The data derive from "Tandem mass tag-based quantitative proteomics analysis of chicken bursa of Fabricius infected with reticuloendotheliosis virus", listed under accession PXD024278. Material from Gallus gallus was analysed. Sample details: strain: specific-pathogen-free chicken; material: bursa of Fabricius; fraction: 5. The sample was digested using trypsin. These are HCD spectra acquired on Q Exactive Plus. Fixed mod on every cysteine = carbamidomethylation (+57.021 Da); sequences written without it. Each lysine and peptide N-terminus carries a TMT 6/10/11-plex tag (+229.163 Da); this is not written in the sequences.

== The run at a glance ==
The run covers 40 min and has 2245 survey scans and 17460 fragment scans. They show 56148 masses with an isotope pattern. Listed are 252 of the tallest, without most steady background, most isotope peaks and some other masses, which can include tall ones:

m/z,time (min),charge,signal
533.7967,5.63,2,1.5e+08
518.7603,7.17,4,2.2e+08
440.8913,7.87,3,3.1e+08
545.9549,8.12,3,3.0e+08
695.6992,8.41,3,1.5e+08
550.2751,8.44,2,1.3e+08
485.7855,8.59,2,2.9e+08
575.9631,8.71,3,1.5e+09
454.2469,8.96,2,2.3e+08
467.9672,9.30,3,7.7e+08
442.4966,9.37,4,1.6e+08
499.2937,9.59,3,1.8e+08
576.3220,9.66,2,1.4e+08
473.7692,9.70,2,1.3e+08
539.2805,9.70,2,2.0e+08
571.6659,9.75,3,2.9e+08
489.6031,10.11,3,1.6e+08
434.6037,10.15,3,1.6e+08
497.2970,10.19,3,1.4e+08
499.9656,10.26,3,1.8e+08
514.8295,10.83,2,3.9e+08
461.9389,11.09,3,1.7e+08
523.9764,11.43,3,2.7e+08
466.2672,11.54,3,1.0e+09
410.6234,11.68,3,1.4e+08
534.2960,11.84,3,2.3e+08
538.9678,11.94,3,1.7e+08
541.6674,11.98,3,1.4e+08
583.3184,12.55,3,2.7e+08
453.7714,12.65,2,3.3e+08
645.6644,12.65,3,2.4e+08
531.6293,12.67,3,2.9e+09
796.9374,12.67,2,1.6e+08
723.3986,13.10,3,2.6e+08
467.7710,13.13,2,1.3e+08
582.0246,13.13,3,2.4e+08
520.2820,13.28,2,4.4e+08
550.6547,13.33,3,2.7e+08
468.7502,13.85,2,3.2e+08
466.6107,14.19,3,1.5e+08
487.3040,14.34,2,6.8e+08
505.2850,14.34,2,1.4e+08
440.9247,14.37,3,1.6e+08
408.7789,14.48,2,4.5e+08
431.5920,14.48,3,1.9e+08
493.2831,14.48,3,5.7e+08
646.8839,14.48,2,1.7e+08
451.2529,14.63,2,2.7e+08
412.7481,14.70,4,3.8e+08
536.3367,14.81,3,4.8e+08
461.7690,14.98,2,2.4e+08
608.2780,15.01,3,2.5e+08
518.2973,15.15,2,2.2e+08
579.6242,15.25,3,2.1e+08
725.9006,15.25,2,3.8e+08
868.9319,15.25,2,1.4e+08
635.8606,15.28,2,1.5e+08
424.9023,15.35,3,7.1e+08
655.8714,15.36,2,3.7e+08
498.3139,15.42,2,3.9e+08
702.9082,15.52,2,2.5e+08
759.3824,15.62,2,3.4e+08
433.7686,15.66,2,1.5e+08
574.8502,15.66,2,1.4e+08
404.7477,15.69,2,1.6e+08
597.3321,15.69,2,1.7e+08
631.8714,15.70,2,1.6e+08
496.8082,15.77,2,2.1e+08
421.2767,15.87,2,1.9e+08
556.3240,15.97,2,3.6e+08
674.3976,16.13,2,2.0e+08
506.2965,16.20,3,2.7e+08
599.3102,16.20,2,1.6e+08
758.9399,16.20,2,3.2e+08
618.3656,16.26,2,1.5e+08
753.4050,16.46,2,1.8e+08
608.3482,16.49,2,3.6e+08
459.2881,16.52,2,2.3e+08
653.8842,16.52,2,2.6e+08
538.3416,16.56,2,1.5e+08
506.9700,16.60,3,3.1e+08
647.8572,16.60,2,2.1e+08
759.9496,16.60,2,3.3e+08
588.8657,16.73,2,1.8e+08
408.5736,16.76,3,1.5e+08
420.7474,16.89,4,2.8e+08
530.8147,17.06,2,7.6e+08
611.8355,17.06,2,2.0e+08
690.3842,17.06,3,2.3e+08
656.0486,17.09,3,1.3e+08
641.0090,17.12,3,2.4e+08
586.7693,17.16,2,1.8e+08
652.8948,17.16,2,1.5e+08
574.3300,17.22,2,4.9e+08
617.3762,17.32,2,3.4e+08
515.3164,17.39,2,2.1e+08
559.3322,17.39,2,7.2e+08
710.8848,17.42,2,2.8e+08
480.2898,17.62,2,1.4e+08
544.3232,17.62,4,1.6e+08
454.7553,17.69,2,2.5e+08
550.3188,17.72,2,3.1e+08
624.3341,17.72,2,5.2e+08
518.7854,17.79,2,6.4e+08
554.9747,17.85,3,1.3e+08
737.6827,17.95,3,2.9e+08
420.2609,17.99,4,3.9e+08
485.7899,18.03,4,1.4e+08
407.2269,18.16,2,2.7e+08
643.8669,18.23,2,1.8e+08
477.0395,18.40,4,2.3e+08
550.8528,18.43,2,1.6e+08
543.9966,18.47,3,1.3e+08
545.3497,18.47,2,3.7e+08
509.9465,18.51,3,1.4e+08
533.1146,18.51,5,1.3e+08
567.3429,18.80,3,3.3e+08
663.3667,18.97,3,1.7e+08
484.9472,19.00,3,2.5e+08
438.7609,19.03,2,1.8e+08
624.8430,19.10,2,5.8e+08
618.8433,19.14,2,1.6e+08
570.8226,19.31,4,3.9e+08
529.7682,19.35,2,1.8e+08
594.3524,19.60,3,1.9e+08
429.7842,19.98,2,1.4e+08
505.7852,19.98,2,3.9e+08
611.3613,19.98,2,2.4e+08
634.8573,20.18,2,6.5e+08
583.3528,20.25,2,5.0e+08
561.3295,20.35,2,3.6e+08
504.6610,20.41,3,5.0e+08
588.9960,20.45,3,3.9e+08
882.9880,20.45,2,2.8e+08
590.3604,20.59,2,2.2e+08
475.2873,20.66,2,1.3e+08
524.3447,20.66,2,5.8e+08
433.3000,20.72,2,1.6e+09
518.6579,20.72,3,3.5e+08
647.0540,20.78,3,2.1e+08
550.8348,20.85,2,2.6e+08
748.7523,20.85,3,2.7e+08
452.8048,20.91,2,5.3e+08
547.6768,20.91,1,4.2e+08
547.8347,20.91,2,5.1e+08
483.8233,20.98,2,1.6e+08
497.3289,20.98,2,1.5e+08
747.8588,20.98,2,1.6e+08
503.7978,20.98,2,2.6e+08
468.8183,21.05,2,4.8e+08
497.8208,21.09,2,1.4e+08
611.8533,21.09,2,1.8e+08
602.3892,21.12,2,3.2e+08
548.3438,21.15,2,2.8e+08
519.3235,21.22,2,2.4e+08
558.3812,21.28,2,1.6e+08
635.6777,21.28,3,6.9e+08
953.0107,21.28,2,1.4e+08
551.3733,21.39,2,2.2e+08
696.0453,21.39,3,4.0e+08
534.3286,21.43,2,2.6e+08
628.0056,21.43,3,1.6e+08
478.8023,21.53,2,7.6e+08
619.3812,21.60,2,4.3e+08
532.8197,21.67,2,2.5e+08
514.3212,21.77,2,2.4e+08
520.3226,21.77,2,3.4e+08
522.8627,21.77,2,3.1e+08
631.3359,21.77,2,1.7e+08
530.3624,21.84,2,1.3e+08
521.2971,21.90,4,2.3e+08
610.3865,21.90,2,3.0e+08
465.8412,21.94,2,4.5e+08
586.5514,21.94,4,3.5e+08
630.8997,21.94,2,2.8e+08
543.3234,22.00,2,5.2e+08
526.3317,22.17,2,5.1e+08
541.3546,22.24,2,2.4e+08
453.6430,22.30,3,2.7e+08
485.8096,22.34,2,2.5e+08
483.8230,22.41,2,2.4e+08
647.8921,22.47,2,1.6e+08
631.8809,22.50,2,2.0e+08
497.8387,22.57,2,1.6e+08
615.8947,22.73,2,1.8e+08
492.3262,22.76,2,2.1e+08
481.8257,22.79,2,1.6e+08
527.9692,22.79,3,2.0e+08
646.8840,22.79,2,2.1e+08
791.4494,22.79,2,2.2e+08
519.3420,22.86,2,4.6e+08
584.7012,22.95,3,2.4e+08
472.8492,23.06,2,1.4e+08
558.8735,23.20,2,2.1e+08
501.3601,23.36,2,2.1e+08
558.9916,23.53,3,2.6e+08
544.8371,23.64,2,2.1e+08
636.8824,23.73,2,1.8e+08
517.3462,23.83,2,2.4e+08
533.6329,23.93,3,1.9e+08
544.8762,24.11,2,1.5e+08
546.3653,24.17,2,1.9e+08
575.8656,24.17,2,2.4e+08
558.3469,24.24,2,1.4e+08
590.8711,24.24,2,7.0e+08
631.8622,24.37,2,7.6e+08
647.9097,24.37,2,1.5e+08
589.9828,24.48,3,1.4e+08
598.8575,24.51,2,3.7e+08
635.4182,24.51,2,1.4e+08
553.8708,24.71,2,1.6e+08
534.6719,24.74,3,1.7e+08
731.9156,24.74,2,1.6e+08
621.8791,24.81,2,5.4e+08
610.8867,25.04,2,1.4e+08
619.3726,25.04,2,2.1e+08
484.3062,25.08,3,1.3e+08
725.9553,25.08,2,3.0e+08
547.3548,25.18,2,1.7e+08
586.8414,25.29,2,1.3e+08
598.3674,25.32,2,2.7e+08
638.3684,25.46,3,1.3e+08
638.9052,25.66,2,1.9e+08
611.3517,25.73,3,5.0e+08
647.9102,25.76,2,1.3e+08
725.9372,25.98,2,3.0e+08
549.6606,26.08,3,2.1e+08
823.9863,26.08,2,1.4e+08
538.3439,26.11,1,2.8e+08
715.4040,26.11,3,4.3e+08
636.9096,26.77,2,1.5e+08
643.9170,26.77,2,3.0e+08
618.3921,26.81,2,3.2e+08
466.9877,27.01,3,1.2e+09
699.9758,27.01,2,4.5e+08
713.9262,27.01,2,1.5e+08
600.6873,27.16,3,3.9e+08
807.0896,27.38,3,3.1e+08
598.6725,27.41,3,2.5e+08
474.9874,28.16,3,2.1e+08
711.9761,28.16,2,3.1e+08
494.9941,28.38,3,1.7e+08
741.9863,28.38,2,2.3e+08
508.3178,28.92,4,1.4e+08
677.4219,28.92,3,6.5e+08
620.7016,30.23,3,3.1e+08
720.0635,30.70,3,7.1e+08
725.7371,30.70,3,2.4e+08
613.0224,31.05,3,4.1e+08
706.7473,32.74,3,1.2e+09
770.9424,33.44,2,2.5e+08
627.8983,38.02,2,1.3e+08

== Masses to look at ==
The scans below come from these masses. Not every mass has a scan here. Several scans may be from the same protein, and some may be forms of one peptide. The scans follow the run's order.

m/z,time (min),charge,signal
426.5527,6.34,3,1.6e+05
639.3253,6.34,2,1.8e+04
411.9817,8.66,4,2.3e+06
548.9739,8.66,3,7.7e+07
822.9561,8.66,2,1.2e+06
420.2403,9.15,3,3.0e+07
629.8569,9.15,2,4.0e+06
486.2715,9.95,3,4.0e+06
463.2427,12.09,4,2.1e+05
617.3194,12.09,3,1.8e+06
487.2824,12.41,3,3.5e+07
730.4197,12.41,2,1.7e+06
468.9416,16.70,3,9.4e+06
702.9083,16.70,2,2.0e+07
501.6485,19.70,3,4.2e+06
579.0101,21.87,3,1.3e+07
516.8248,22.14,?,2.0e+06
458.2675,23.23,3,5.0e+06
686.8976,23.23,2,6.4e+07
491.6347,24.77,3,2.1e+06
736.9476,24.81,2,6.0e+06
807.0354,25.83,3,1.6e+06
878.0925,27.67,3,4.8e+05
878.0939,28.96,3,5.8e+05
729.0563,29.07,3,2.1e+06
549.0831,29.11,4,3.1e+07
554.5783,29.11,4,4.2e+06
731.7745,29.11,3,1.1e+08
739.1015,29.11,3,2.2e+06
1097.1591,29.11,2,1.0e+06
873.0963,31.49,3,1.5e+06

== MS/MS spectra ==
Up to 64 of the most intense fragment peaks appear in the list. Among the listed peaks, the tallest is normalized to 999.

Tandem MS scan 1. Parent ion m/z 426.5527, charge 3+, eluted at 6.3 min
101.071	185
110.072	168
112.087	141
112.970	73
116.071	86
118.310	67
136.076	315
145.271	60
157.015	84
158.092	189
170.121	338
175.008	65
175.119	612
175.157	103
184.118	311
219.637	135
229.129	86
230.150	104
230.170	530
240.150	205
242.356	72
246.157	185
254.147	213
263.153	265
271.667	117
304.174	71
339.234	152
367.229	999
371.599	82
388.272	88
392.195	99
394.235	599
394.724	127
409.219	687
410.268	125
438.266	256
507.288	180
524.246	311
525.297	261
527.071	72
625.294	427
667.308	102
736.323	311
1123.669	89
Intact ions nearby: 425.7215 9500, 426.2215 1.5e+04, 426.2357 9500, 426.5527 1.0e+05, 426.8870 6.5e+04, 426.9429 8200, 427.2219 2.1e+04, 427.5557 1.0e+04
Peak labels: [(101.071, "imm. Q"), (110.072, "imm. H"), (112.087, "imm. R-NH3"), (136.076, "imm. Y"), (158.092, "y1-NH3"), (175.119, "y1"), (184.118, "b1²⁺"), (219.637, "b2²⁺"), (229.129, "y2-NH3"), (230.170, "intact tag"), (246.157, "y2"), (254.147, "b3-H2O²⁺"), (263.153, "b3²⁺"), (339.234, "a1"), (367.229, "b1"), (392.195, "y3-NH3"), (409.219, "y3"), (410.268, "a2"), (438.266, "b2"), (507.288, "b3-H2O"), (524.246, "y4"), (525.297, "b3"), (625.294, "y5"), (736.323, "y6-NH3")]
Leading candidate: HASQTDYAR
How sure: 99%

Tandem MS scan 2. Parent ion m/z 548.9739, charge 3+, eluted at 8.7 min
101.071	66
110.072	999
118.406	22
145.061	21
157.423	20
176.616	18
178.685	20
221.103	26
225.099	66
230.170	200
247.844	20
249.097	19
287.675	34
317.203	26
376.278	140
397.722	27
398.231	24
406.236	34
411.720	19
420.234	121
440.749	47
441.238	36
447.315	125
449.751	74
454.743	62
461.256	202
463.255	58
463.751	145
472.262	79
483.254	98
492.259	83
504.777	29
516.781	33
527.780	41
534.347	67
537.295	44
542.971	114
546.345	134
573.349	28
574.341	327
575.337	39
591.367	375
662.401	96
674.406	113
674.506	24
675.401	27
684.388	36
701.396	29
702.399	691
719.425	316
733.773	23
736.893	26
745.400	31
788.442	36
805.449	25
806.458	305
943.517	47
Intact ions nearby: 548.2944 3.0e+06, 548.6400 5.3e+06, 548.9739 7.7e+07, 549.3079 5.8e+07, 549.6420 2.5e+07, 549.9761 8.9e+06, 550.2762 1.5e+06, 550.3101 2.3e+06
Peak labels: [(101.071, "imm. Q"), (110.072, "imm. H"), (145.061, "int. SG"), (225.099, "int. HS"), (230.170, "intact tag"), (287.675, "y4-NH3²⁺"), (317.203, "b1"), (376.278, "y1"), (411.720, "b6-NH3²⁺"), (420.234, "b6²⁺"), (447.315, "y2"), (454.743, "b7-H2O²⁺"), (461.256, "b3"), (463.255, "y8-H2O²⁺"), (463.751, "b7²⁺"), (472.262, "y8²⁺"), (483.254, "b8-H2O²⁺"), (492.259, "b8²⁺"), (527.780, "b9²⁺"), (534.347, "y3"), (542.971, "precursor-H2O³⁺"), (546.345, "a4"), (574.341, "b4"), (591.367, "y4"), (662.401, "y5"), (674.406, "a5"), (684.388, "b5-H2O"), (702.399, "b5"), (719.425, "y6"), (788.442, "y7-H2O"), (806.458, "y7"), (943.517, "y8")]
Leading candidate: SSGLQHSGAGSAK
How sure: 99%

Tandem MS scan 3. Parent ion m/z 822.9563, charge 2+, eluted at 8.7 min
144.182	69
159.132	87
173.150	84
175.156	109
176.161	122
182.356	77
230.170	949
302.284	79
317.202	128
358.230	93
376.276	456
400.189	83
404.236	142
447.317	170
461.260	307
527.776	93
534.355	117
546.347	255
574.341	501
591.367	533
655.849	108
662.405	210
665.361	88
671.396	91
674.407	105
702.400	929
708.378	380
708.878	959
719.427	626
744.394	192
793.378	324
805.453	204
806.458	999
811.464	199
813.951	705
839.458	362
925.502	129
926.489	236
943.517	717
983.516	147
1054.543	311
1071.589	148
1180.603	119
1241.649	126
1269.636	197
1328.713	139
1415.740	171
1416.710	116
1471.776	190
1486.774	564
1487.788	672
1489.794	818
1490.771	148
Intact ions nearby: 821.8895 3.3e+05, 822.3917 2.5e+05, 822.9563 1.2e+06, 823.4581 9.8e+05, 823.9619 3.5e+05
Same neutral mass as scan 2, at another charge and at about the same time. Shared peaks include that scan's b9²⁺, y1, y2, y4, y5, y6, y7 and y8.
Peak labels: [(230.170, "intact tag"), (317.202, "b1"), (376.276, "y1"), (404.236, "b2"), (447.317, "y2"), (461.260, "b3"), (527.776, "b9²⁺"), (546.347, "a4"), (574.341, "b4"), (591.367, "y4"), (655.849, "y12-H2O²⁺"), (662.405, "y5"), (674.407, "a5"), (702.400, "b5"), (719.427, "y6"), (806.458, "y7"), (811.464, "a6"), (813.951, "precursor-H2O²⁺"), (839.458, "b6"), (925.502, "y8-H2O"), (926.489, "b7"), (943.517, "y8"), (983.516, "b8"), (1054.543, "b9"), (1180.603, "b11-H2O"), (1241.649, "a12"), (1269.636, "b12"), (1328.713, "y12")]
Leading candidate: SSGLQHSGAGSAK
How sure: 99%

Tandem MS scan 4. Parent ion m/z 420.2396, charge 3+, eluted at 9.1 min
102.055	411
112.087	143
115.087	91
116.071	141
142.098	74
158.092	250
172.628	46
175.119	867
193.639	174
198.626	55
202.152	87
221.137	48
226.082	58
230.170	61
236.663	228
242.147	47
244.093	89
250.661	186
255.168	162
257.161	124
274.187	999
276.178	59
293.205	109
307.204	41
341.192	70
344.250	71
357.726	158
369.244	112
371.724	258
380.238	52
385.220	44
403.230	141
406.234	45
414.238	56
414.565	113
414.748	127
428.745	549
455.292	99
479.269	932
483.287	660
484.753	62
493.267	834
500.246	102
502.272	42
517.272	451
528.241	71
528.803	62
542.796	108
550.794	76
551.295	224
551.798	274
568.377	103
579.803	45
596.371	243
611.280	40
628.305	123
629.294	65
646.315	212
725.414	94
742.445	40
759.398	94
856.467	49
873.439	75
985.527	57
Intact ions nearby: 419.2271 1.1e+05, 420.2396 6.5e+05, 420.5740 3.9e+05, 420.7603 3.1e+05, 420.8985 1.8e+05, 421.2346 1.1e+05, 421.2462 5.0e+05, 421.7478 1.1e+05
Peak labels: [(102.055, "imm. E"), (112.087, "imm. R-NH3"), (158.092, "y1-NH3"), (175.119, "y1"), (193.639, "b1²⁺"), (226.082, "int. EN-H2O"), (230.170, "intact tag"), (242.147, "b2-NH3²⁺"), (244.093, "int. EN"), (250.661, "b2²⁺"), (257.161, "y2-NH3"), (274.187, "y2"), (307.204, "b3²⁺"), (371.724, "b4²⁺"), (385.220, "y3-H2O"), (403.230, "y3"), (414.238, "precursor-H2O³⁺"), (414.565, "precursor-NH3³⁺"), (428.745, "b5²⁺"), (483.287, "b2-NH3"), (484.753, "b6-NH3²⁺"), (493.267, "b6²⁺"), (500.246, "y4-NH3"), (517.272, "y4"), (542.796, "b7²⁺"), (596.371, "b3-NH3"), (628.305, "y5-H2O"), (629.294, "y5-NH3"), (646.315, "y5"), (725.414, "b4-NH3"), (742.445, "b4"), (759.398, "y6"), (873.439, "y7"), (985.527, "b6")]
Leading candidate: RNLENEVR
How sure: 99%

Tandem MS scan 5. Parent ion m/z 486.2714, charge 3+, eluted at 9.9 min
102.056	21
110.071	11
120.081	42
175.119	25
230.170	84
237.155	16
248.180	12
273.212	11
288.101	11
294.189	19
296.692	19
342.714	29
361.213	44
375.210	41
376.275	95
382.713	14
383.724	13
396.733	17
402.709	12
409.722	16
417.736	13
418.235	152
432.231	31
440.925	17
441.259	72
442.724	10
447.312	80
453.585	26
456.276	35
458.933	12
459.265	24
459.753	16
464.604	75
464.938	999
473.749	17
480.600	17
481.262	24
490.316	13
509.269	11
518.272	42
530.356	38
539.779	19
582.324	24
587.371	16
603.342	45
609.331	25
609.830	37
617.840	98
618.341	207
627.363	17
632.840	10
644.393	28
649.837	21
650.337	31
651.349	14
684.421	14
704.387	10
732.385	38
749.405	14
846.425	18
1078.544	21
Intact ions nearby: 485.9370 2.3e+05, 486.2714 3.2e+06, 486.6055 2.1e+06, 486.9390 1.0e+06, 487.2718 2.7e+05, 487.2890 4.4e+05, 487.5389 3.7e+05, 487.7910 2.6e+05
Peak labels: [(102.056, "imm. E"), (120.081, "imm. F"), (230.170, "intact tag"), (237.155, "b2²⁺"), (375.210, "b4²⁺"), (376.275, "y1"), (432.231, "b5²⁺"), (447.312, "y2"), (456.276, "b2-NH3"), (464.938, "precursor-CH4SO³⁺"), (480.600, "precursor-NH3³⁺"), (603.342, "b3-NH3"), (644.393, "y4-CH4SO"), (732.385, "b4-NH3"), (846.425, "b5-NH3")]
Leading candidate: SRFENM[+15.9949]AK
How sure: 99%

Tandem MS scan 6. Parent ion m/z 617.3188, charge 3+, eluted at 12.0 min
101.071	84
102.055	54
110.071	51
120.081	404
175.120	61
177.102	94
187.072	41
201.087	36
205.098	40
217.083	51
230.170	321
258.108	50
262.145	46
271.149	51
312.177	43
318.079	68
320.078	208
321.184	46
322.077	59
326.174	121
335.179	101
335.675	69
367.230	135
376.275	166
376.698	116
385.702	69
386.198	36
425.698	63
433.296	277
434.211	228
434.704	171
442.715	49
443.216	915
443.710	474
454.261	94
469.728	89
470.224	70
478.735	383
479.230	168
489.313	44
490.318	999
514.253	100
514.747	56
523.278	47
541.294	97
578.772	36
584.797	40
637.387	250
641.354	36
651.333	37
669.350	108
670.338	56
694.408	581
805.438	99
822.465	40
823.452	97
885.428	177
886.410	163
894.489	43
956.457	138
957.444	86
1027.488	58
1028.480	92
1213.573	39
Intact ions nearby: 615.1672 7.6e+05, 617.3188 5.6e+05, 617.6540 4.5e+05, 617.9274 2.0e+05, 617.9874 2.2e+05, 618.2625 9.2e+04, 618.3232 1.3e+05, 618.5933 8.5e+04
Peak labels: [(101.071, "imm. Q"), (110.071, "imm. H"), (120.081, "imm. F"), (177.102, "int. GF-CO"), (187.072, "int. DA"), (201.087, "int. AQ[+0.9840]"), (205.098, "int. GF"), (217.083, "int. TD"), (230.170, "intact tag"), (258.108, "int. DAA"), (262.145, "b3-H2O²⁺"), (271.149, "b3²⁺"), (326.174, "b4-H2O²⁺"), (335.179, "b4²⁺"), (367.230, "b1"), (376.275, "y1"), (376.698, "b5-H2O²⁺"), (385.702, "b5²⁺"), (433.296, "y2"), (434.211, "b6-H2O²⁺"), (434.704, "b6-NH3²⁺"), (443.216, "b6²⁺"), (454.261, "b2"), (469.728, "b7-H2O²⁺"), (470.224, "b7-NH3²⁺"), (478.735, "b7²⁺"), (490.318, "y3"), (514.253, "b8²⁺"), (523.278, "b3-H2O"), (541.294, "b3"), (578.772, "b9²⁺"), (637.387, "y4"), (641.354, "a4"), (651.333, "b4-H2O"), (669.350, "b4"), (694.408, "y5"), (823.452, "y6"), (885.428, "b6"), (894.489, "y7"), (956.457, "b7"), (1027.488, "b8"), (1213.573, "b10")]
Leading candidate: HSSQTDAAQ[+0.9840]GFGGK
How sure: 90%

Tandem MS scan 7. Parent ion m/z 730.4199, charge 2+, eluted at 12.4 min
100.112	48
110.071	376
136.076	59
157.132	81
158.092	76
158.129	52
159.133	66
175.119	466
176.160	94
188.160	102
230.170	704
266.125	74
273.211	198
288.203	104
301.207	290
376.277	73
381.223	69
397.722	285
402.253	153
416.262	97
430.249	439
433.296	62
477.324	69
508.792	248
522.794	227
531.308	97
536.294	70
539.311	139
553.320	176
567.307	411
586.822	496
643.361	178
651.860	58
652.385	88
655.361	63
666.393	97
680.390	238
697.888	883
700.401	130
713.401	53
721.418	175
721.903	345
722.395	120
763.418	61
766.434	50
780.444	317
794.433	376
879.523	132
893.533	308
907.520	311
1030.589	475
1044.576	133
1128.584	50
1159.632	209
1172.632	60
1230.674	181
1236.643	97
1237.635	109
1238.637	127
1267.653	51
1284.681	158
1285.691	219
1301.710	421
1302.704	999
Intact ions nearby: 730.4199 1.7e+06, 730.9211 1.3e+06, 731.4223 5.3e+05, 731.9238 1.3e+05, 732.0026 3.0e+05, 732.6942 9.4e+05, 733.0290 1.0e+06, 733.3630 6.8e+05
Peak labels: [(110.071, "imm. H"), (158.092, "y1-NH3"), (175.119, "y1"), (230.170, "intact tag"), (266.125, "int. HQ"), (273.211, "a1"), (288.203, "y2"), (301.207, "b1"), (397.722, "b5²⁺"), (402.253, "a2"), (416.262, "y3"), (430.249, "b2"), (522.794, "b7²⁺"), (536.294, "y4-NH3"), (539.311, "a3"), (553.320, "y4"), (567.307, "b3"), (586.822, "b8²⁺"), (643.361, "b9²⁺"), (680.390, "b4"), (721.418, "precursor-H2O²⁺"), (721.903, "precursor-NH3²⁺"), (763.418, "y6-NH3"), (766.434, "a5"), (780.444, "y6"), (794.433, "b5"), (879.523, "a6"), (893.533, "y7"), (907.520, "b6"), (1030.589, "y8"), (1044.576, "b7"), (1159.632, "y9"), (1172.632, "b8")]
Leading candidate: AEHINIHQLR
How sure: 99%

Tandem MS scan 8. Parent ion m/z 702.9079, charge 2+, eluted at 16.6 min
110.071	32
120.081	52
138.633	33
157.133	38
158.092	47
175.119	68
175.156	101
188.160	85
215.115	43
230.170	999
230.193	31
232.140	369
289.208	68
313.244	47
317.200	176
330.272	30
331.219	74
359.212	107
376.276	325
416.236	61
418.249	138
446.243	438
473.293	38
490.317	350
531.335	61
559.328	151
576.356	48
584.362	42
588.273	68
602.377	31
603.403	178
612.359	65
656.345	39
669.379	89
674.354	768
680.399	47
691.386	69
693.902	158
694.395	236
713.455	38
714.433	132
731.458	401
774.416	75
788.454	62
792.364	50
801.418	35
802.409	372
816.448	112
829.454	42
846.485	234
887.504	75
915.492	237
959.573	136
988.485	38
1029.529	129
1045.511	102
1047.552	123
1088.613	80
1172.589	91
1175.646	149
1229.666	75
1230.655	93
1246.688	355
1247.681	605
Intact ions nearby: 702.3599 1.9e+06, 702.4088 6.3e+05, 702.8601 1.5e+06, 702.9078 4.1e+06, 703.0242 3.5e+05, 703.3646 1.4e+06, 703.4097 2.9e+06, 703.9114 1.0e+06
Peak labels: [(230.170, "intact tag"), (289.208, "a1"), (317.200, "b1"), (376.276, "y1"), (418.249, "a2"), (446.243, "b2"), (473.293, "y2-NH3"), (490.317, "y2"), (531.335, "a3"), (559.328, "b3"), (603.403, "y3"), (656.345, "b4-H2O"), (674.354, "b4"), (693.902, "precursor-H2O²⁺"), (694.395, "precursor-NH3²⁺"), (714.433, "y4-NH3"), (731.458, "y4"), (774.416, "a5"), (802.409, "b5"), (829.454, "y5-NH3"), (846.485, "y5"), (887.504, "a6"), (915.492, "b6"), (959.573, "y6"), (1029.529, "b7"), (1088.613, "y7")]
Leading candidate: SEIDQINK
How sure: 99%

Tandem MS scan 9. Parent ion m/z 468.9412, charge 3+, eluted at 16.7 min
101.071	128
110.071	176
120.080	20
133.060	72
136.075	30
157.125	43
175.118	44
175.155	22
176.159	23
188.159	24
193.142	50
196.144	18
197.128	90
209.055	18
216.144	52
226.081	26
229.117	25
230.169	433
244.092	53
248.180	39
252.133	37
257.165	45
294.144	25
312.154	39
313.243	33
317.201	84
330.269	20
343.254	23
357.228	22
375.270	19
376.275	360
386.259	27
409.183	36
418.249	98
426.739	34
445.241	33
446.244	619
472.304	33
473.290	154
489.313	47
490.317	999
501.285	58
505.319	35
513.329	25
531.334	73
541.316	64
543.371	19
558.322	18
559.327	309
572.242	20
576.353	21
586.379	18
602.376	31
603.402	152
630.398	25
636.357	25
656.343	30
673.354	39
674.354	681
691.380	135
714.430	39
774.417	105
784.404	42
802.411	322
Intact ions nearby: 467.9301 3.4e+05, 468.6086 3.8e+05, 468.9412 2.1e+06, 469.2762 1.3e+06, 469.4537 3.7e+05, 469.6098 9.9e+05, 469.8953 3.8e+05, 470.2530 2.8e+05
Same neutral mass as scan 8, at another charge and at about the same time. Recurring here: scan 8's b1, b2, b3, b4, b5, y1, y2 and y3.
Peak labels: [(101.071, "imm. Q"), (229.117, "int. ID"), (230.169, "intact tag"), (244.092, "int. DQ"), (317.201, "b1"), (376.275, "y1"), (418.249, "a2"), (446.244, "b2"), (472.304, "y2-H2O"), (473.290, "y2-NH3"), (490.317, "y2"), (531.334, "a3"), (541.316, "b3-H2O"), (559.327, "b3"), (586.379, "y3-NH3"), (603.402, "y3"), (656.343, "b4-H2O"), (674.354, "b4"), (714.430, "y4-NH3"), (774.417, "a5"), (784.404, "b5-H2O"), (802.411, "b5")]
Leading candidate: SEIDQINK
How sure: 99%

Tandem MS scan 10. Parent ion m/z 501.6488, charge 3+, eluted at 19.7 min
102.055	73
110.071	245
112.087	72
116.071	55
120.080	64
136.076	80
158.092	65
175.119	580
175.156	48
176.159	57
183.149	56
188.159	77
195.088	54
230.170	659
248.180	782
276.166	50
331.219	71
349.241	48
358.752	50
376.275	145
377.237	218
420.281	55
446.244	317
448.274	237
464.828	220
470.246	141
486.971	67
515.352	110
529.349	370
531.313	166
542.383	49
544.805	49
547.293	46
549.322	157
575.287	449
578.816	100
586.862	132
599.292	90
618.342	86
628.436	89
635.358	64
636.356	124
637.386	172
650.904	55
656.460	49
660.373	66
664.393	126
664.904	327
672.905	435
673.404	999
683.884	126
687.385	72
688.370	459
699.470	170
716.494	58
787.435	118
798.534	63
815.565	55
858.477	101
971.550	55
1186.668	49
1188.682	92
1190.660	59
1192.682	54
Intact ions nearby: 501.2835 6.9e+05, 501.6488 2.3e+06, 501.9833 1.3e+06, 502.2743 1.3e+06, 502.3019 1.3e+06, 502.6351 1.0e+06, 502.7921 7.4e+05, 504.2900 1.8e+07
Peak labels: [(102.055, "imm. E"), (112.087, "imm. R-NH3"), (158.092, "y1-NH3"), (175.119, "y1"), (230.170, "intact tag"), (331.219, "b1"), (358.752, "y4²⁺"), (446.244, "b2"), (464.828, "y6²⁺"), (515.352, "y2-NH3"), (529.349, "y7²⁺"), (542.383, "int. ALK"), (547.293, "a3"), (575.287, "b3"), (586.862, "y8²⁺"), (628.436, "y3-NH3"), (660.373, "a4"), (688.370, "b4"), (699.470, "y4-NH3"), (716.494, "y4"), (787.435, "b5"), (798.534, "y5-NH3"), (815.565, "y5"), (858.477, "b6"), (971.550, "b7")]
Leading candidate: TDEIVALKR
How sure: 99%

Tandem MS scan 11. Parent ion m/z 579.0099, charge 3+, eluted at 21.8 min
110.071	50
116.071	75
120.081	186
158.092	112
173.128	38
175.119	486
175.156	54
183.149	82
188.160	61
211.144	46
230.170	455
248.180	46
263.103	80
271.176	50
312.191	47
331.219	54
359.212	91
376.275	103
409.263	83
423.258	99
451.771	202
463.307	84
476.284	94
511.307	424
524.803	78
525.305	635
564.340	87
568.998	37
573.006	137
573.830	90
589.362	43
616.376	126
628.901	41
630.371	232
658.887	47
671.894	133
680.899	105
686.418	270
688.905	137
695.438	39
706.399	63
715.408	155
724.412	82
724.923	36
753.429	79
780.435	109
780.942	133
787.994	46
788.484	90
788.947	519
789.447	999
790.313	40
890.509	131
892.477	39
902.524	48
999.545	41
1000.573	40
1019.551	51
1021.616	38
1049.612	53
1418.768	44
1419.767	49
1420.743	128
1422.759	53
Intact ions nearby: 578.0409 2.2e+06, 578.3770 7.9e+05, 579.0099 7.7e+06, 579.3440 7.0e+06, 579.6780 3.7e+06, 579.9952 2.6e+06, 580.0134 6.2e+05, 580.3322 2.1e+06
Peak labels: [(120.081, "imm. F"), (158.092, "y1-NH3"), (175.119, "y1"), (183.149, "int. PI-CO"), (211.144, "int. PI"), (230.170, "intact tag"), (271.176, "y2-NH3"), (312.191, "int. PIT"), (331.219, "a1"), (359.212, "b1"), (423.258, "b3²⁺"), (451.771, "b4²⁺"), (476.284, "y4"), (525.305, "b5²⁺"), (573.006, "precursor-H2O³⁺"), (573.830, "b6²⁺"), (589.362, "y5"), (630.371, "b7²⁺"), (671.894, "b8-H2O²⁺"), (680.899, "b8²⁺"), (686.418, "y6"), (688.905, "y10²⁺"), (715.408, "b9-H2O²⁺"), (724.412, "b9²⁺"), (780.942, "b10²⁺"), (890.509, "y8"), (902.524, "b4"), (1019.551, "y9"), (1049.612, "b5")]
Leading candidate: EKEGFPITSLR
How sure: 99%

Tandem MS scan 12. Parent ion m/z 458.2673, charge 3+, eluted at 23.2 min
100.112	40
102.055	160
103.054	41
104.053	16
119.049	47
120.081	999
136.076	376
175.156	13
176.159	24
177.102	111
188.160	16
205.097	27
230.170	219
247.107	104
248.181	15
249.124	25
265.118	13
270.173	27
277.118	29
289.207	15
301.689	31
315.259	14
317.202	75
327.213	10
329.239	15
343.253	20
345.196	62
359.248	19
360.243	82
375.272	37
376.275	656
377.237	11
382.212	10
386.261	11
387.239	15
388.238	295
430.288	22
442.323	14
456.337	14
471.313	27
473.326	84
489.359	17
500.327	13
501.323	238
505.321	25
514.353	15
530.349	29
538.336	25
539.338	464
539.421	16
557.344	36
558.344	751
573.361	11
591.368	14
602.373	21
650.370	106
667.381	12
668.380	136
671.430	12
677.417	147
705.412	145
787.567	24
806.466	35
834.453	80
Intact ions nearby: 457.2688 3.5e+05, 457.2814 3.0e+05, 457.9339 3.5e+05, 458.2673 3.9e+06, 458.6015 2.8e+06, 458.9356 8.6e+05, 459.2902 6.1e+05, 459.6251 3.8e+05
Peak labels: [(102.055, "imm. E"), (120.081, "imm. F"), (136.076, "imm. Y"), (177.102, "int. GF-CO"), (205.097, "int. GF"), (230.170, "intact tag"), (249.124, "int. FE-CO"), (270.173, "y2²⁺"), (277.118, "int. FE"), (289.207, "a1"), (317.202, "b1"), (359.248, "y1-NH3"), (360.243, "a2"), (376.275, "y1"), (388.238, "b2"), (473.326, "a3"), (501.323, "b3"), (530.349, "a4"), (539.338, "y2"), (558.344, "b4"), (650.370, "y3-H2O"), (668.380, "y3"), (677.417, "a5"), (705.412, "b5"), (834.453, "b6")]
Leading candidate: SALGFEYK
How sure: 99%

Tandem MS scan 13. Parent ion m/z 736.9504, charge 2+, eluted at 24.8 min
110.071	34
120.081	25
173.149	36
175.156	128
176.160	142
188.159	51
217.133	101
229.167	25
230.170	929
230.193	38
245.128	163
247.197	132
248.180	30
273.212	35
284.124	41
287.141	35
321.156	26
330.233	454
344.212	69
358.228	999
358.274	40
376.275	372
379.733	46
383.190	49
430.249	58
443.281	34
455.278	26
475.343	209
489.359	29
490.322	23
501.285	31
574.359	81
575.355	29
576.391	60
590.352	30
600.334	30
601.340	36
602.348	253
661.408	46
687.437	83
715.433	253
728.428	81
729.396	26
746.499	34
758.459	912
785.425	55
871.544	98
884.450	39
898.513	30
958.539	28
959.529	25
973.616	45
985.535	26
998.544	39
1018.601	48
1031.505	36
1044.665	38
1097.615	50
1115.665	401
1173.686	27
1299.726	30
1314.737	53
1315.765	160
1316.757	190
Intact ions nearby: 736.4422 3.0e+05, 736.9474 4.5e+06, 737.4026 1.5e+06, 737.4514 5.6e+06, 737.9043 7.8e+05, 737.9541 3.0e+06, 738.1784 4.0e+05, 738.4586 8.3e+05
Peak labels: [(120.081, "imm. F"), (217.133, "int. PF-CO"), (230.170, "intact tag"), (245.128, "int. PF"), (284.124, "int. PGE"), (330.233, "a1"), (358.228, "b1"), (376.275, "y1"), (379.733, "y5²⁺"), (383.190, "int. PGEV"), (455.278, "b2"), (475.343, "y2"), (574.359, "a3"), (602.348, "b3"), (661.408, "y4"), (687.437, "a4"), (715.433, "b4"), (728.428, "precursor-NH3²⁺"), (758.459, "y5"), (871.544, "y6"), (998.544, "b7"), (1097.615, "b8"), (1115.665, "y8")]
Leading candidate: QPFLPGEVK
How sure: 99%

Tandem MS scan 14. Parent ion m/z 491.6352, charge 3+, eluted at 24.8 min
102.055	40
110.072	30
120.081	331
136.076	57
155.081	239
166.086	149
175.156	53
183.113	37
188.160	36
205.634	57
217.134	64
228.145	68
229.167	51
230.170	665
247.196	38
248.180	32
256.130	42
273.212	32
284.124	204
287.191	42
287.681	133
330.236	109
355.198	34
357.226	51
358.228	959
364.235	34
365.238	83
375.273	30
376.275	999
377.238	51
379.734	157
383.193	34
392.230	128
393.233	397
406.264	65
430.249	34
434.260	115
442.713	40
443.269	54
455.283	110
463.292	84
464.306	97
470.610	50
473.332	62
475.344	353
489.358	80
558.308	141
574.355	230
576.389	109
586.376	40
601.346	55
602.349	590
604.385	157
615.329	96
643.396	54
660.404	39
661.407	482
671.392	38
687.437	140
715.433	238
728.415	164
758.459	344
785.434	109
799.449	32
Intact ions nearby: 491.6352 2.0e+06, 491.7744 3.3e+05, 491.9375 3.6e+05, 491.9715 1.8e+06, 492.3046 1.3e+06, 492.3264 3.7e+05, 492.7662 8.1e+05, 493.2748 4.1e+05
The same neutral mass as scan 13, at another charge and at about the same time. Recurring here: scan 13's b2, b3, b4, y1, y2, y4, y5 and y5²⁺.
Peak labels: [(102.055, "imm. E"), (120.081, "imm. F"), (155.081, "int. PG"), (230.170, "intact tag"), (284.124, "int. PGE"), (330.236, "a1"), (358.228, "b1"), (376.275, "y1"), (379.734, "y5²⁺"), (383.193, "int. PGEV"), (455.283, "b2"), (475.344, "y2"), (574.355, "a3"), (586.376, "y3-H2O"), (602.349, "b3"), (604.385, "y3"), (643.396, "y4-H2O"), (661.407, "y4"), (687.437, "a4"), (715.433, "b4"), (758.459, "y5")]
Leading candidate: QPFLPGEVK
How sure: 99%

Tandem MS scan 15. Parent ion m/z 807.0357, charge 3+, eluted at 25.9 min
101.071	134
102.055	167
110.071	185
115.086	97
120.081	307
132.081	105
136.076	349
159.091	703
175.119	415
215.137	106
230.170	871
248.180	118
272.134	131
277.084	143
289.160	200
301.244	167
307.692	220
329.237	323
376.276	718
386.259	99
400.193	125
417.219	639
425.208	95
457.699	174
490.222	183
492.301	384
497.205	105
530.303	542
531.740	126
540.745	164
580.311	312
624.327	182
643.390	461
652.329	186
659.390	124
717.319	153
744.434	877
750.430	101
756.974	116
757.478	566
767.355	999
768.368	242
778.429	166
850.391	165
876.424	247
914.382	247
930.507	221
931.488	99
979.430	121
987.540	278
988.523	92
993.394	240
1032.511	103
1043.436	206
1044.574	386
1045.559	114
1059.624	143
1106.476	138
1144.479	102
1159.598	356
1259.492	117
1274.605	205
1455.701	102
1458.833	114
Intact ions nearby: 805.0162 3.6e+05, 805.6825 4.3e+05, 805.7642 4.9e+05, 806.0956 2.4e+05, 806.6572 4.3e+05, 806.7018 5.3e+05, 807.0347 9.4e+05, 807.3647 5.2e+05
Peak labels: [(101.071, "imm. Q"), (102.055, "imm. E"), (136.076, "imm. Y"), (159.091, "imm. W"), (175.119, "y1"), (215.137, "int. TL"), (230.170, "intact tag"), (272.134, "y2-NH3"), (277.084, "int. M[+15.9949]E"), (289.160, "y2"), (301.244, "a1"), (329.237, "b1"), (400.193, "y3-NH3"), (417.219, "y3"), (492.301, "b2"), (530.303, "y4"), (624.327, "a3"), (643.390, "y5"), (652.329, "b3"), (744.434, "y6"), (767.355, "b4"), (850.391, "b5-CH4SO"), (914.382, "b5"), (930.507, "y7"), (979.430, "b6-CH4SO"), (987.540, "y8"), (1043.436, "b6"), (1144.479, "b7"), (1259.492, "b8"), (1274.605, "y11")]
Leading candidate: VYCDM[+15.9949]ETDN[+0.9840]GGWTLIQNR as its M+1 isotope
How sure: 90%

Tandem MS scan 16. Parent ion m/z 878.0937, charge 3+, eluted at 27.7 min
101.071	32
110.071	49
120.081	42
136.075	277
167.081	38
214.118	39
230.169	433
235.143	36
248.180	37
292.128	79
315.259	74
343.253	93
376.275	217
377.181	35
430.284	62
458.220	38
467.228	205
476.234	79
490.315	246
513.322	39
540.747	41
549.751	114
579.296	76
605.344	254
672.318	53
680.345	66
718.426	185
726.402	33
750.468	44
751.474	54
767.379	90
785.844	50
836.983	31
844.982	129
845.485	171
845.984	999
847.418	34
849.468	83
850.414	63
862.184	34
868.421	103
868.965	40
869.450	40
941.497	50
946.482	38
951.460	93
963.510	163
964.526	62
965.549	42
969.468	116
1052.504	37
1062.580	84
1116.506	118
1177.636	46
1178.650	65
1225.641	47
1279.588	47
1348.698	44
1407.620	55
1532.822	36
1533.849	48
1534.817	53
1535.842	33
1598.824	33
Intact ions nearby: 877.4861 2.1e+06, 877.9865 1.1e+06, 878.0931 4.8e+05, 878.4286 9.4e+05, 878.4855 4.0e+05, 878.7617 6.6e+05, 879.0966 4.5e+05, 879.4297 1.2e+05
Peak labels: [(101.071, "imm. Q"), (120.081, "imm. F"), (136.075, "imm. Y"), (230.169, "intact tag"), (376.275, "y1"), (377.181, "int. YVN"), (490.315, "y2"), (579.296, "b3"), (605.344, "y3"), (680.345, "b4"), (718.426, "y4"), (767.379, "b5"), (849.468, "y5"), (850.414, "b6-H2O"), (868.421, "b6"), (946.482, "y6-NH3"), (951.460, "b7-H2O"), (963.510, "y6"), (969.468, "b7"), (1052.504, "b8-CH4SO"), (1062.580, "y7"), (1116.506, "b8"), (1225.641, "y8"), (1407.620, "b10")]
Leading candidate: FSDTSTTM[+15.9949]YQYVNMIDNK
How sure: 99%

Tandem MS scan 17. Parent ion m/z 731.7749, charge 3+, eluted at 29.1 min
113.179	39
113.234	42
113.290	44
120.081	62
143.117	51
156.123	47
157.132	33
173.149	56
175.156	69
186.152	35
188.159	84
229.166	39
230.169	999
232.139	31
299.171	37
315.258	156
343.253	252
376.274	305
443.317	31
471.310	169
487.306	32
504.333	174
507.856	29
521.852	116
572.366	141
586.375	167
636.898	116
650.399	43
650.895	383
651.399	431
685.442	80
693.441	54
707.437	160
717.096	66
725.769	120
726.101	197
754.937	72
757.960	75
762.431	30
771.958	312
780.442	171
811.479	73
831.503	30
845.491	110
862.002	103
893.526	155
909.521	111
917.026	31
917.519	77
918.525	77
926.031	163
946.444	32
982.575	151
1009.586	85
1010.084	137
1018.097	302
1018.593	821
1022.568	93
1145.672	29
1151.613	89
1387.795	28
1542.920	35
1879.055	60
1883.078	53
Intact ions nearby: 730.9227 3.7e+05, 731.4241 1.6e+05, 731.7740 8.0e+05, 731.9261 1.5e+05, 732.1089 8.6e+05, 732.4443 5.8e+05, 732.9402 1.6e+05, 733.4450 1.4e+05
Peak labels: [(120.081, "imm. F"), (230.169, "intact tag"), (315.258, "a1"), (343.253, "b1"), (376.274, "y1"), (443.317, "a2"), (471.310, "b2"), (487.306, "y2-NH3"), (504.333, "y2"), (521.852, "b5²⁺"), (586.375, "b6²⁺"), (650.895, "b7²⁺"), (651.399, "y3"), (685.442, "b4"), (707.437, "b8²⁺"), (725.769, "precursor-H2O³⁺"), (726.101, "precursor-NH3³⁺"), (754.937, "y8²⁺"), (762.431, "y4-H2O"), (771.958, "b9²⁺"), (780.442, "y4"), (811.479, "y9²⁺"), (845.491, "b10²⁺"), (862.002, "y10²⁺"), (893.526, "y5"), (909.521, "b11²⁺"), (917.026, "y11-H2O²⁺"), (917.519, "y11-NH3²⁺"), (926.031, "y11²⁺"), (1022.568, "y6"), (1151.613, "y7"), (1542.920, "b9")]
Leading candidate: LQTLKEELEFQK
How sure: 99%

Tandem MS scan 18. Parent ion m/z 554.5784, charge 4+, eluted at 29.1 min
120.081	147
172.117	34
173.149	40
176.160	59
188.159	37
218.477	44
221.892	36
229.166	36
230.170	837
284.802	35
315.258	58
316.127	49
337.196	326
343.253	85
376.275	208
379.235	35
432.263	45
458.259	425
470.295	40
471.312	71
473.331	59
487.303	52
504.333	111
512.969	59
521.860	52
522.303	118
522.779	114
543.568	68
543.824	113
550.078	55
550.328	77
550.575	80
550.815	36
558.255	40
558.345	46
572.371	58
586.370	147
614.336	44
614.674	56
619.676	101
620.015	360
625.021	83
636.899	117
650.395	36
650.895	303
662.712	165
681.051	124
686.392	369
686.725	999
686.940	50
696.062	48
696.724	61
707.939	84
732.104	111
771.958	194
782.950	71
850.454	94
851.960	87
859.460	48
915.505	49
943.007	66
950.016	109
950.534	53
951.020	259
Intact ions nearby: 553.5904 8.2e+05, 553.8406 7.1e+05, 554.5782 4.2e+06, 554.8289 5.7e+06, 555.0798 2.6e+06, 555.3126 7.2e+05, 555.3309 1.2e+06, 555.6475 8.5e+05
Relative to scan 17, the neutral mass is about 21.98 Da heavier. The peaks in common include that scan's b1, b2, b5²⁺, b6²⁺, b7²⁺, y1 and y2. Shifted by that mass, divided by the ion's charge: scan 17's b9²⁺ to 782.950, y5 to 915.505.
Peak labels: [(120.081, "imm. F"), (230.170, "intact tag"), (315.258, "a1"), (343.253, "b1"), (376.275, "y1"), (458.259, "y5²⁺"), (471.312, "b2"), (487.303, "y2-NH3"), (504.333, "y2"), (521.860, "b5²⁺"), (522.779, "y6²⁺"), (550.078, "precursor-H2O⁴⁺"), (550.328, "precursor-NH3⁴⁺"), (550.575, "precursor-NH3⁴⁺+i"), (586.370, "b6²⁺"), (625.021, "y11³⁺"), (650.895, "b7²⁺"), (782.950, "b9²⁺"), (915.505, "y5")]
Leading candidate: LQTLKEELEFQK with a sodium ion in place of a proton (+21.982 Da) (unlocalised)
How sure: 90%

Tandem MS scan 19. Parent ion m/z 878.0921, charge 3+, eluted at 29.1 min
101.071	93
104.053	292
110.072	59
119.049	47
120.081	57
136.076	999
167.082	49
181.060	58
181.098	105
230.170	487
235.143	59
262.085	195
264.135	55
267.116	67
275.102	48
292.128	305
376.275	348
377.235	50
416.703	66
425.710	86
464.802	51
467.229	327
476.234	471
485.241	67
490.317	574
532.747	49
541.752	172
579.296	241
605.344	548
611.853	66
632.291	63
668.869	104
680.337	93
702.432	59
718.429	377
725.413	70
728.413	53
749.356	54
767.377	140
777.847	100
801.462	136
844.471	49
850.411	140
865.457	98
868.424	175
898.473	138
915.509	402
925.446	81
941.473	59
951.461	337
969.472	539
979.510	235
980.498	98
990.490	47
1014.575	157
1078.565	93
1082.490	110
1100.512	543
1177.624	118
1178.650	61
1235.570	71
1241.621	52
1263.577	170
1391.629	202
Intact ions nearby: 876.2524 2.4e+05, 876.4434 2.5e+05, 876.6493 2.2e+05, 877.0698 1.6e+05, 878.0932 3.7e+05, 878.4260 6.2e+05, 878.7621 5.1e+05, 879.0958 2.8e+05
The same precursor as scan 16. A modification may sit on another residue here, which would move the fragments between the two sites. The peaks in common include scan 16's b4, b5, b6, b7, y1, y2, y3 and y4.
Peak labels: [(101.071, "imm. Q"), (104.053, "imm. M"), (120.081, "imm. F"), (136.076, "imm. Y"), (230.170, "intact tag"), (262.085, "int. NM[+15.9949]"), (264.135, "int. YQ-CO"), (292.128, "int. YQ"), (376.275, "y1"), (377.235, "b1"), (490.317, "y2"), (579.296, "b3"), (605.344, "y3"), (680.337, "b4"), (718.429, "y4"), (749.356, "b5-H2O"), (767.377, "b5"), (801.462, "y5-CH4SO"), (850.411, "b6-H2O"), (865.457, "y5"), (868.424, "b6"), (915.509, "y6-CH4SO"), (941.473, "a7"), (951.461, "b7-H2O"), (969.472, "b7"), (979.510, "y6"), (1014.575, "y7-CH4SO"), (1078.565, "y7"), (1082.490, "b8-H2O"), (1100.512, "b8"), (1235.570, "a9"), (1241.621, "y8"), (1263.577, "b9"), (1391.629, "b10")]
Leading candidate: FSDTSTTMYQYVNM[+15.9949]IDNK
How sure: 99%

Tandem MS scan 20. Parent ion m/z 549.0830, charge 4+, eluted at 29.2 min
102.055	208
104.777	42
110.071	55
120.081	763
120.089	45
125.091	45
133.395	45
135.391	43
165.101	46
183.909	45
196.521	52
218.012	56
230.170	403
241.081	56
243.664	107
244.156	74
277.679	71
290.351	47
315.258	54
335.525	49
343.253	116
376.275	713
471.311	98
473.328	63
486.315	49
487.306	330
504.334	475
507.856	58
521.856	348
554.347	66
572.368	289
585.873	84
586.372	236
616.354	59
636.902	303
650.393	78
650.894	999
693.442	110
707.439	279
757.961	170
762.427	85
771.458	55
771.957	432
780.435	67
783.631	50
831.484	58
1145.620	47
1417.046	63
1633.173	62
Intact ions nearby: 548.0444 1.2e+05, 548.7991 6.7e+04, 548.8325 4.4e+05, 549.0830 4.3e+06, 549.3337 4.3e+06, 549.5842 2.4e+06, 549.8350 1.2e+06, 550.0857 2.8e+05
The same neutral mass as scan 17, at another charge and at about the same time. The peaks in common include that scan's b5²⁺, b6²⁺, b7²⁺, b8²⁺, b9²⁺, y1, y2 and y4.
Peak labels: [(102.055, "imm. E"), (120.081, "imm. F"), (230.170, "intact tag"), (244.156, "y2-NH3²⁺"), (315.258, "a1"), (343.253, "b1"), (376.275, "y1"), (471.311, "b2"), (487.306, "y2-NH3"), (504.334, "y2"), (521.856, "b5²⁺"), (554.347, "b3-H2O"), (572.368, "b3"), (586.372, "b6²⁺"), (650.894, "b7²⁺"), (707.439, "b8²⁺"), (762.427, "y4-H2O"), (771.957, "b9²⁺"), (780.435, "y4")]
Leading candidate: LQTLKEELEFQK
How sure: 99%

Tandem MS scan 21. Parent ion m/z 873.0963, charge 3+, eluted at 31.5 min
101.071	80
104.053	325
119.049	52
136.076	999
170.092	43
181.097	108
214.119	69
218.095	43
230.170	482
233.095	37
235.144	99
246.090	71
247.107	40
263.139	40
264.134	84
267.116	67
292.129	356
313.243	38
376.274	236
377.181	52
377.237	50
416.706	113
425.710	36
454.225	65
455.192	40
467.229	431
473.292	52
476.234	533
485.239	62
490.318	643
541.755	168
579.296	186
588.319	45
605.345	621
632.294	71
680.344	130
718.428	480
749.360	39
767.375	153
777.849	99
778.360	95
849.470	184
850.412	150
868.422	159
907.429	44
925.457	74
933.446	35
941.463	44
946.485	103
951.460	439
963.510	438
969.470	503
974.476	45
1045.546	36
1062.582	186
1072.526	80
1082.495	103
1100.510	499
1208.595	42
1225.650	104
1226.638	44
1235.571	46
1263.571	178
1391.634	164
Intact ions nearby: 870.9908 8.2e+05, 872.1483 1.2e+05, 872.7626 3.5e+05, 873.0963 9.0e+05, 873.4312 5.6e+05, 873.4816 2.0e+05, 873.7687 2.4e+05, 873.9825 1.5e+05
Peak labels: [(101.071, "imm. Q"), (104.053, "imm. M"), (136.076, "imm. Y"), (214.119, "int. VN"), (218.095, "int. NM-CO"), (230.170, "intact tag"), (233.095, "int. TM"), (235.144, "int. YV-CO"), (246.090, "int. NM"), (263.139, "int. YV"), (264.134, "int. YQ-CO"), (292.129, "int. YQ"), (376.274, "y1"), (377.181, "int. YVN"), (377.237, "b1"), (455.192, "int. YQY"), (473.292, "y2-NH3"), (490.318, "y2"), (579.296, "b3"), (588.319, "y3-NH3"), (605.345, "y3"), (680.344, "b4"), (718.428, "y4"), (749.360, "b5-H2O"), (767.375, "b5"), (849.470, "y5"), (850.412, "b6-H2O"), (868.422, "b6"), (925.457, "y13²⁺"), (946.485, "y6-NH3"), (951.460, "b7-H2O"), (963.510, "y6"), (969.470, "b7"), (1045.546, "y7-NH3"), (1062.582, "y7"), (1082.495, "b8-H2O"), (1100.510, "b8"), (1225.650, "y8"), (1235.571, "a9"), (1263.571, "b9"), (1391.634, "b10")]
Leading candidate: FSDTSTTMYQYVNMIDNK as its M+1 isotope
How sure: 99%

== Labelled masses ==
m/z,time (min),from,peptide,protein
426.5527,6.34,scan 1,HASQTDYAR,Hematopoietic lineage cell-specific protein (Q5ZMV0)
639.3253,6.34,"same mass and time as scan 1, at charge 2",HASQTDYAR,Hematopoietic lineage cell-specific protein (Q5ZMV0)
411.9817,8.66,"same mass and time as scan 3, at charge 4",SSGLQHSGAGSAK,LMNA
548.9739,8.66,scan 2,SSGLQHSGAGSAK,LMNA
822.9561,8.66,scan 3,SSGLQHSGAGSAK,LMNA
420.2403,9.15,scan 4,RNLENEVR,LMNA
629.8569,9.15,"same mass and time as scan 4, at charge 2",RNLENEVR,LMNA
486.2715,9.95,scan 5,SRFENM[+15.9949]AK,Hematopoietic lineage cell-specific protein (Q5ZMV0)
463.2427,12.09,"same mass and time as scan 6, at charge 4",HSSQTDAAQ[+0.9840]GFGGK,Hematopoietic lineage cell-specific protein (Q5ZMV0)
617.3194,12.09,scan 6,HSSQTDAAQ[+0.9840]GFGGK,Hematopoietic lineage cell-specific protein (Q5ZMV0)
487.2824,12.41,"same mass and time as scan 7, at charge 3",AEHINIHQLR,Hematopoietic lineage cell-specific protein (Q5ZMV0)
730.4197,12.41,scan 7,AEHINIHQLR,Hematopoietic lineage cell-specific protein (Q5ZMV0)
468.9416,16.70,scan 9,SEIDQINK,CDC2L1
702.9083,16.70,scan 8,SEIDQINK,CDC2L1
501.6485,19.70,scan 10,TDEIVALKR,CDC2L1
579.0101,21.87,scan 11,EKEGFPITSLR,CDC2L1
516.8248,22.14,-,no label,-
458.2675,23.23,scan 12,SALGFEYK,Hematopoietic lineage cell-specific protein (Q5ZMV0)
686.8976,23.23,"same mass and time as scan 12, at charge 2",SALGFEYK,Hematopoietic lineage cell-specific protein (Q5ZMV0)
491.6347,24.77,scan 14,QPFLPGEVK,CDC2L1
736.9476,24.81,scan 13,QPFLPGEVK,CDC2L1
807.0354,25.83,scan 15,VYCDM[+15.9949]ETDN[+0.9840]GGWTLIQNR as its M+1 isotope,FGB
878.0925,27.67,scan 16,FSDTSTTM[+15.9949]YQYVNMIDNK,FGB
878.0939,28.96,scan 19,FSDTSTTMYQYVNM[+15.9949]IDNK,FGB
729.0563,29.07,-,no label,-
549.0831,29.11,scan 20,LQTLKEELEFQK,LMNA
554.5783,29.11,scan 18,"LQTLKEELEFQK plus a sodium ion in place of a proton (+21.982 Da), site not determined",LMNA
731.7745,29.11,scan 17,LQTLKEELEFQK,LMNA
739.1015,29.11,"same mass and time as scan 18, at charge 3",LQTLKEELEFQK with a sodium ion in place of a proton (+21.982 Da); the site is not settled,LMNA
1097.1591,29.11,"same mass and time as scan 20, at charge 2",LQTLKEELEFQK,LMNA
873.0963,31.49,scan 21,FSDTSTTMYQYVNMIDNK as its M+1 isotope,FGB

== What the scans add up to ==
- Scans 1, 5, 6, 7 and 12: 5 peptides of Hematopoietic lineage cell-specific protein (RCJMB04_1b22, Q5ZMV0). These scans cover residues 49-58, 110-123, 134-141, 221-229 and 277-284 of its 515 residues.
- Scans 2, 3, 4, 17, 18 and 20: 3 peptides of Lamin-A (LMNA, P13648). These scans cover residues 155-162, 196-207 and 400-412 of its 657 residues.
- Scans 8, 9, 10, 11, 13 and 14: 4 peptides of cyclin-dependent kinase (CDC2L1, A0A8V0ZD40). These scans cover residues 443-451, 457-467, 515-523 and 625-632 of its 778 residues.
- Scans 15, 16, 19 and 21: 2 peptides of Fibrinogen beta chain (FGB, Q02020). These scans cover residues 111-128 and 242-259 of its 463 residues.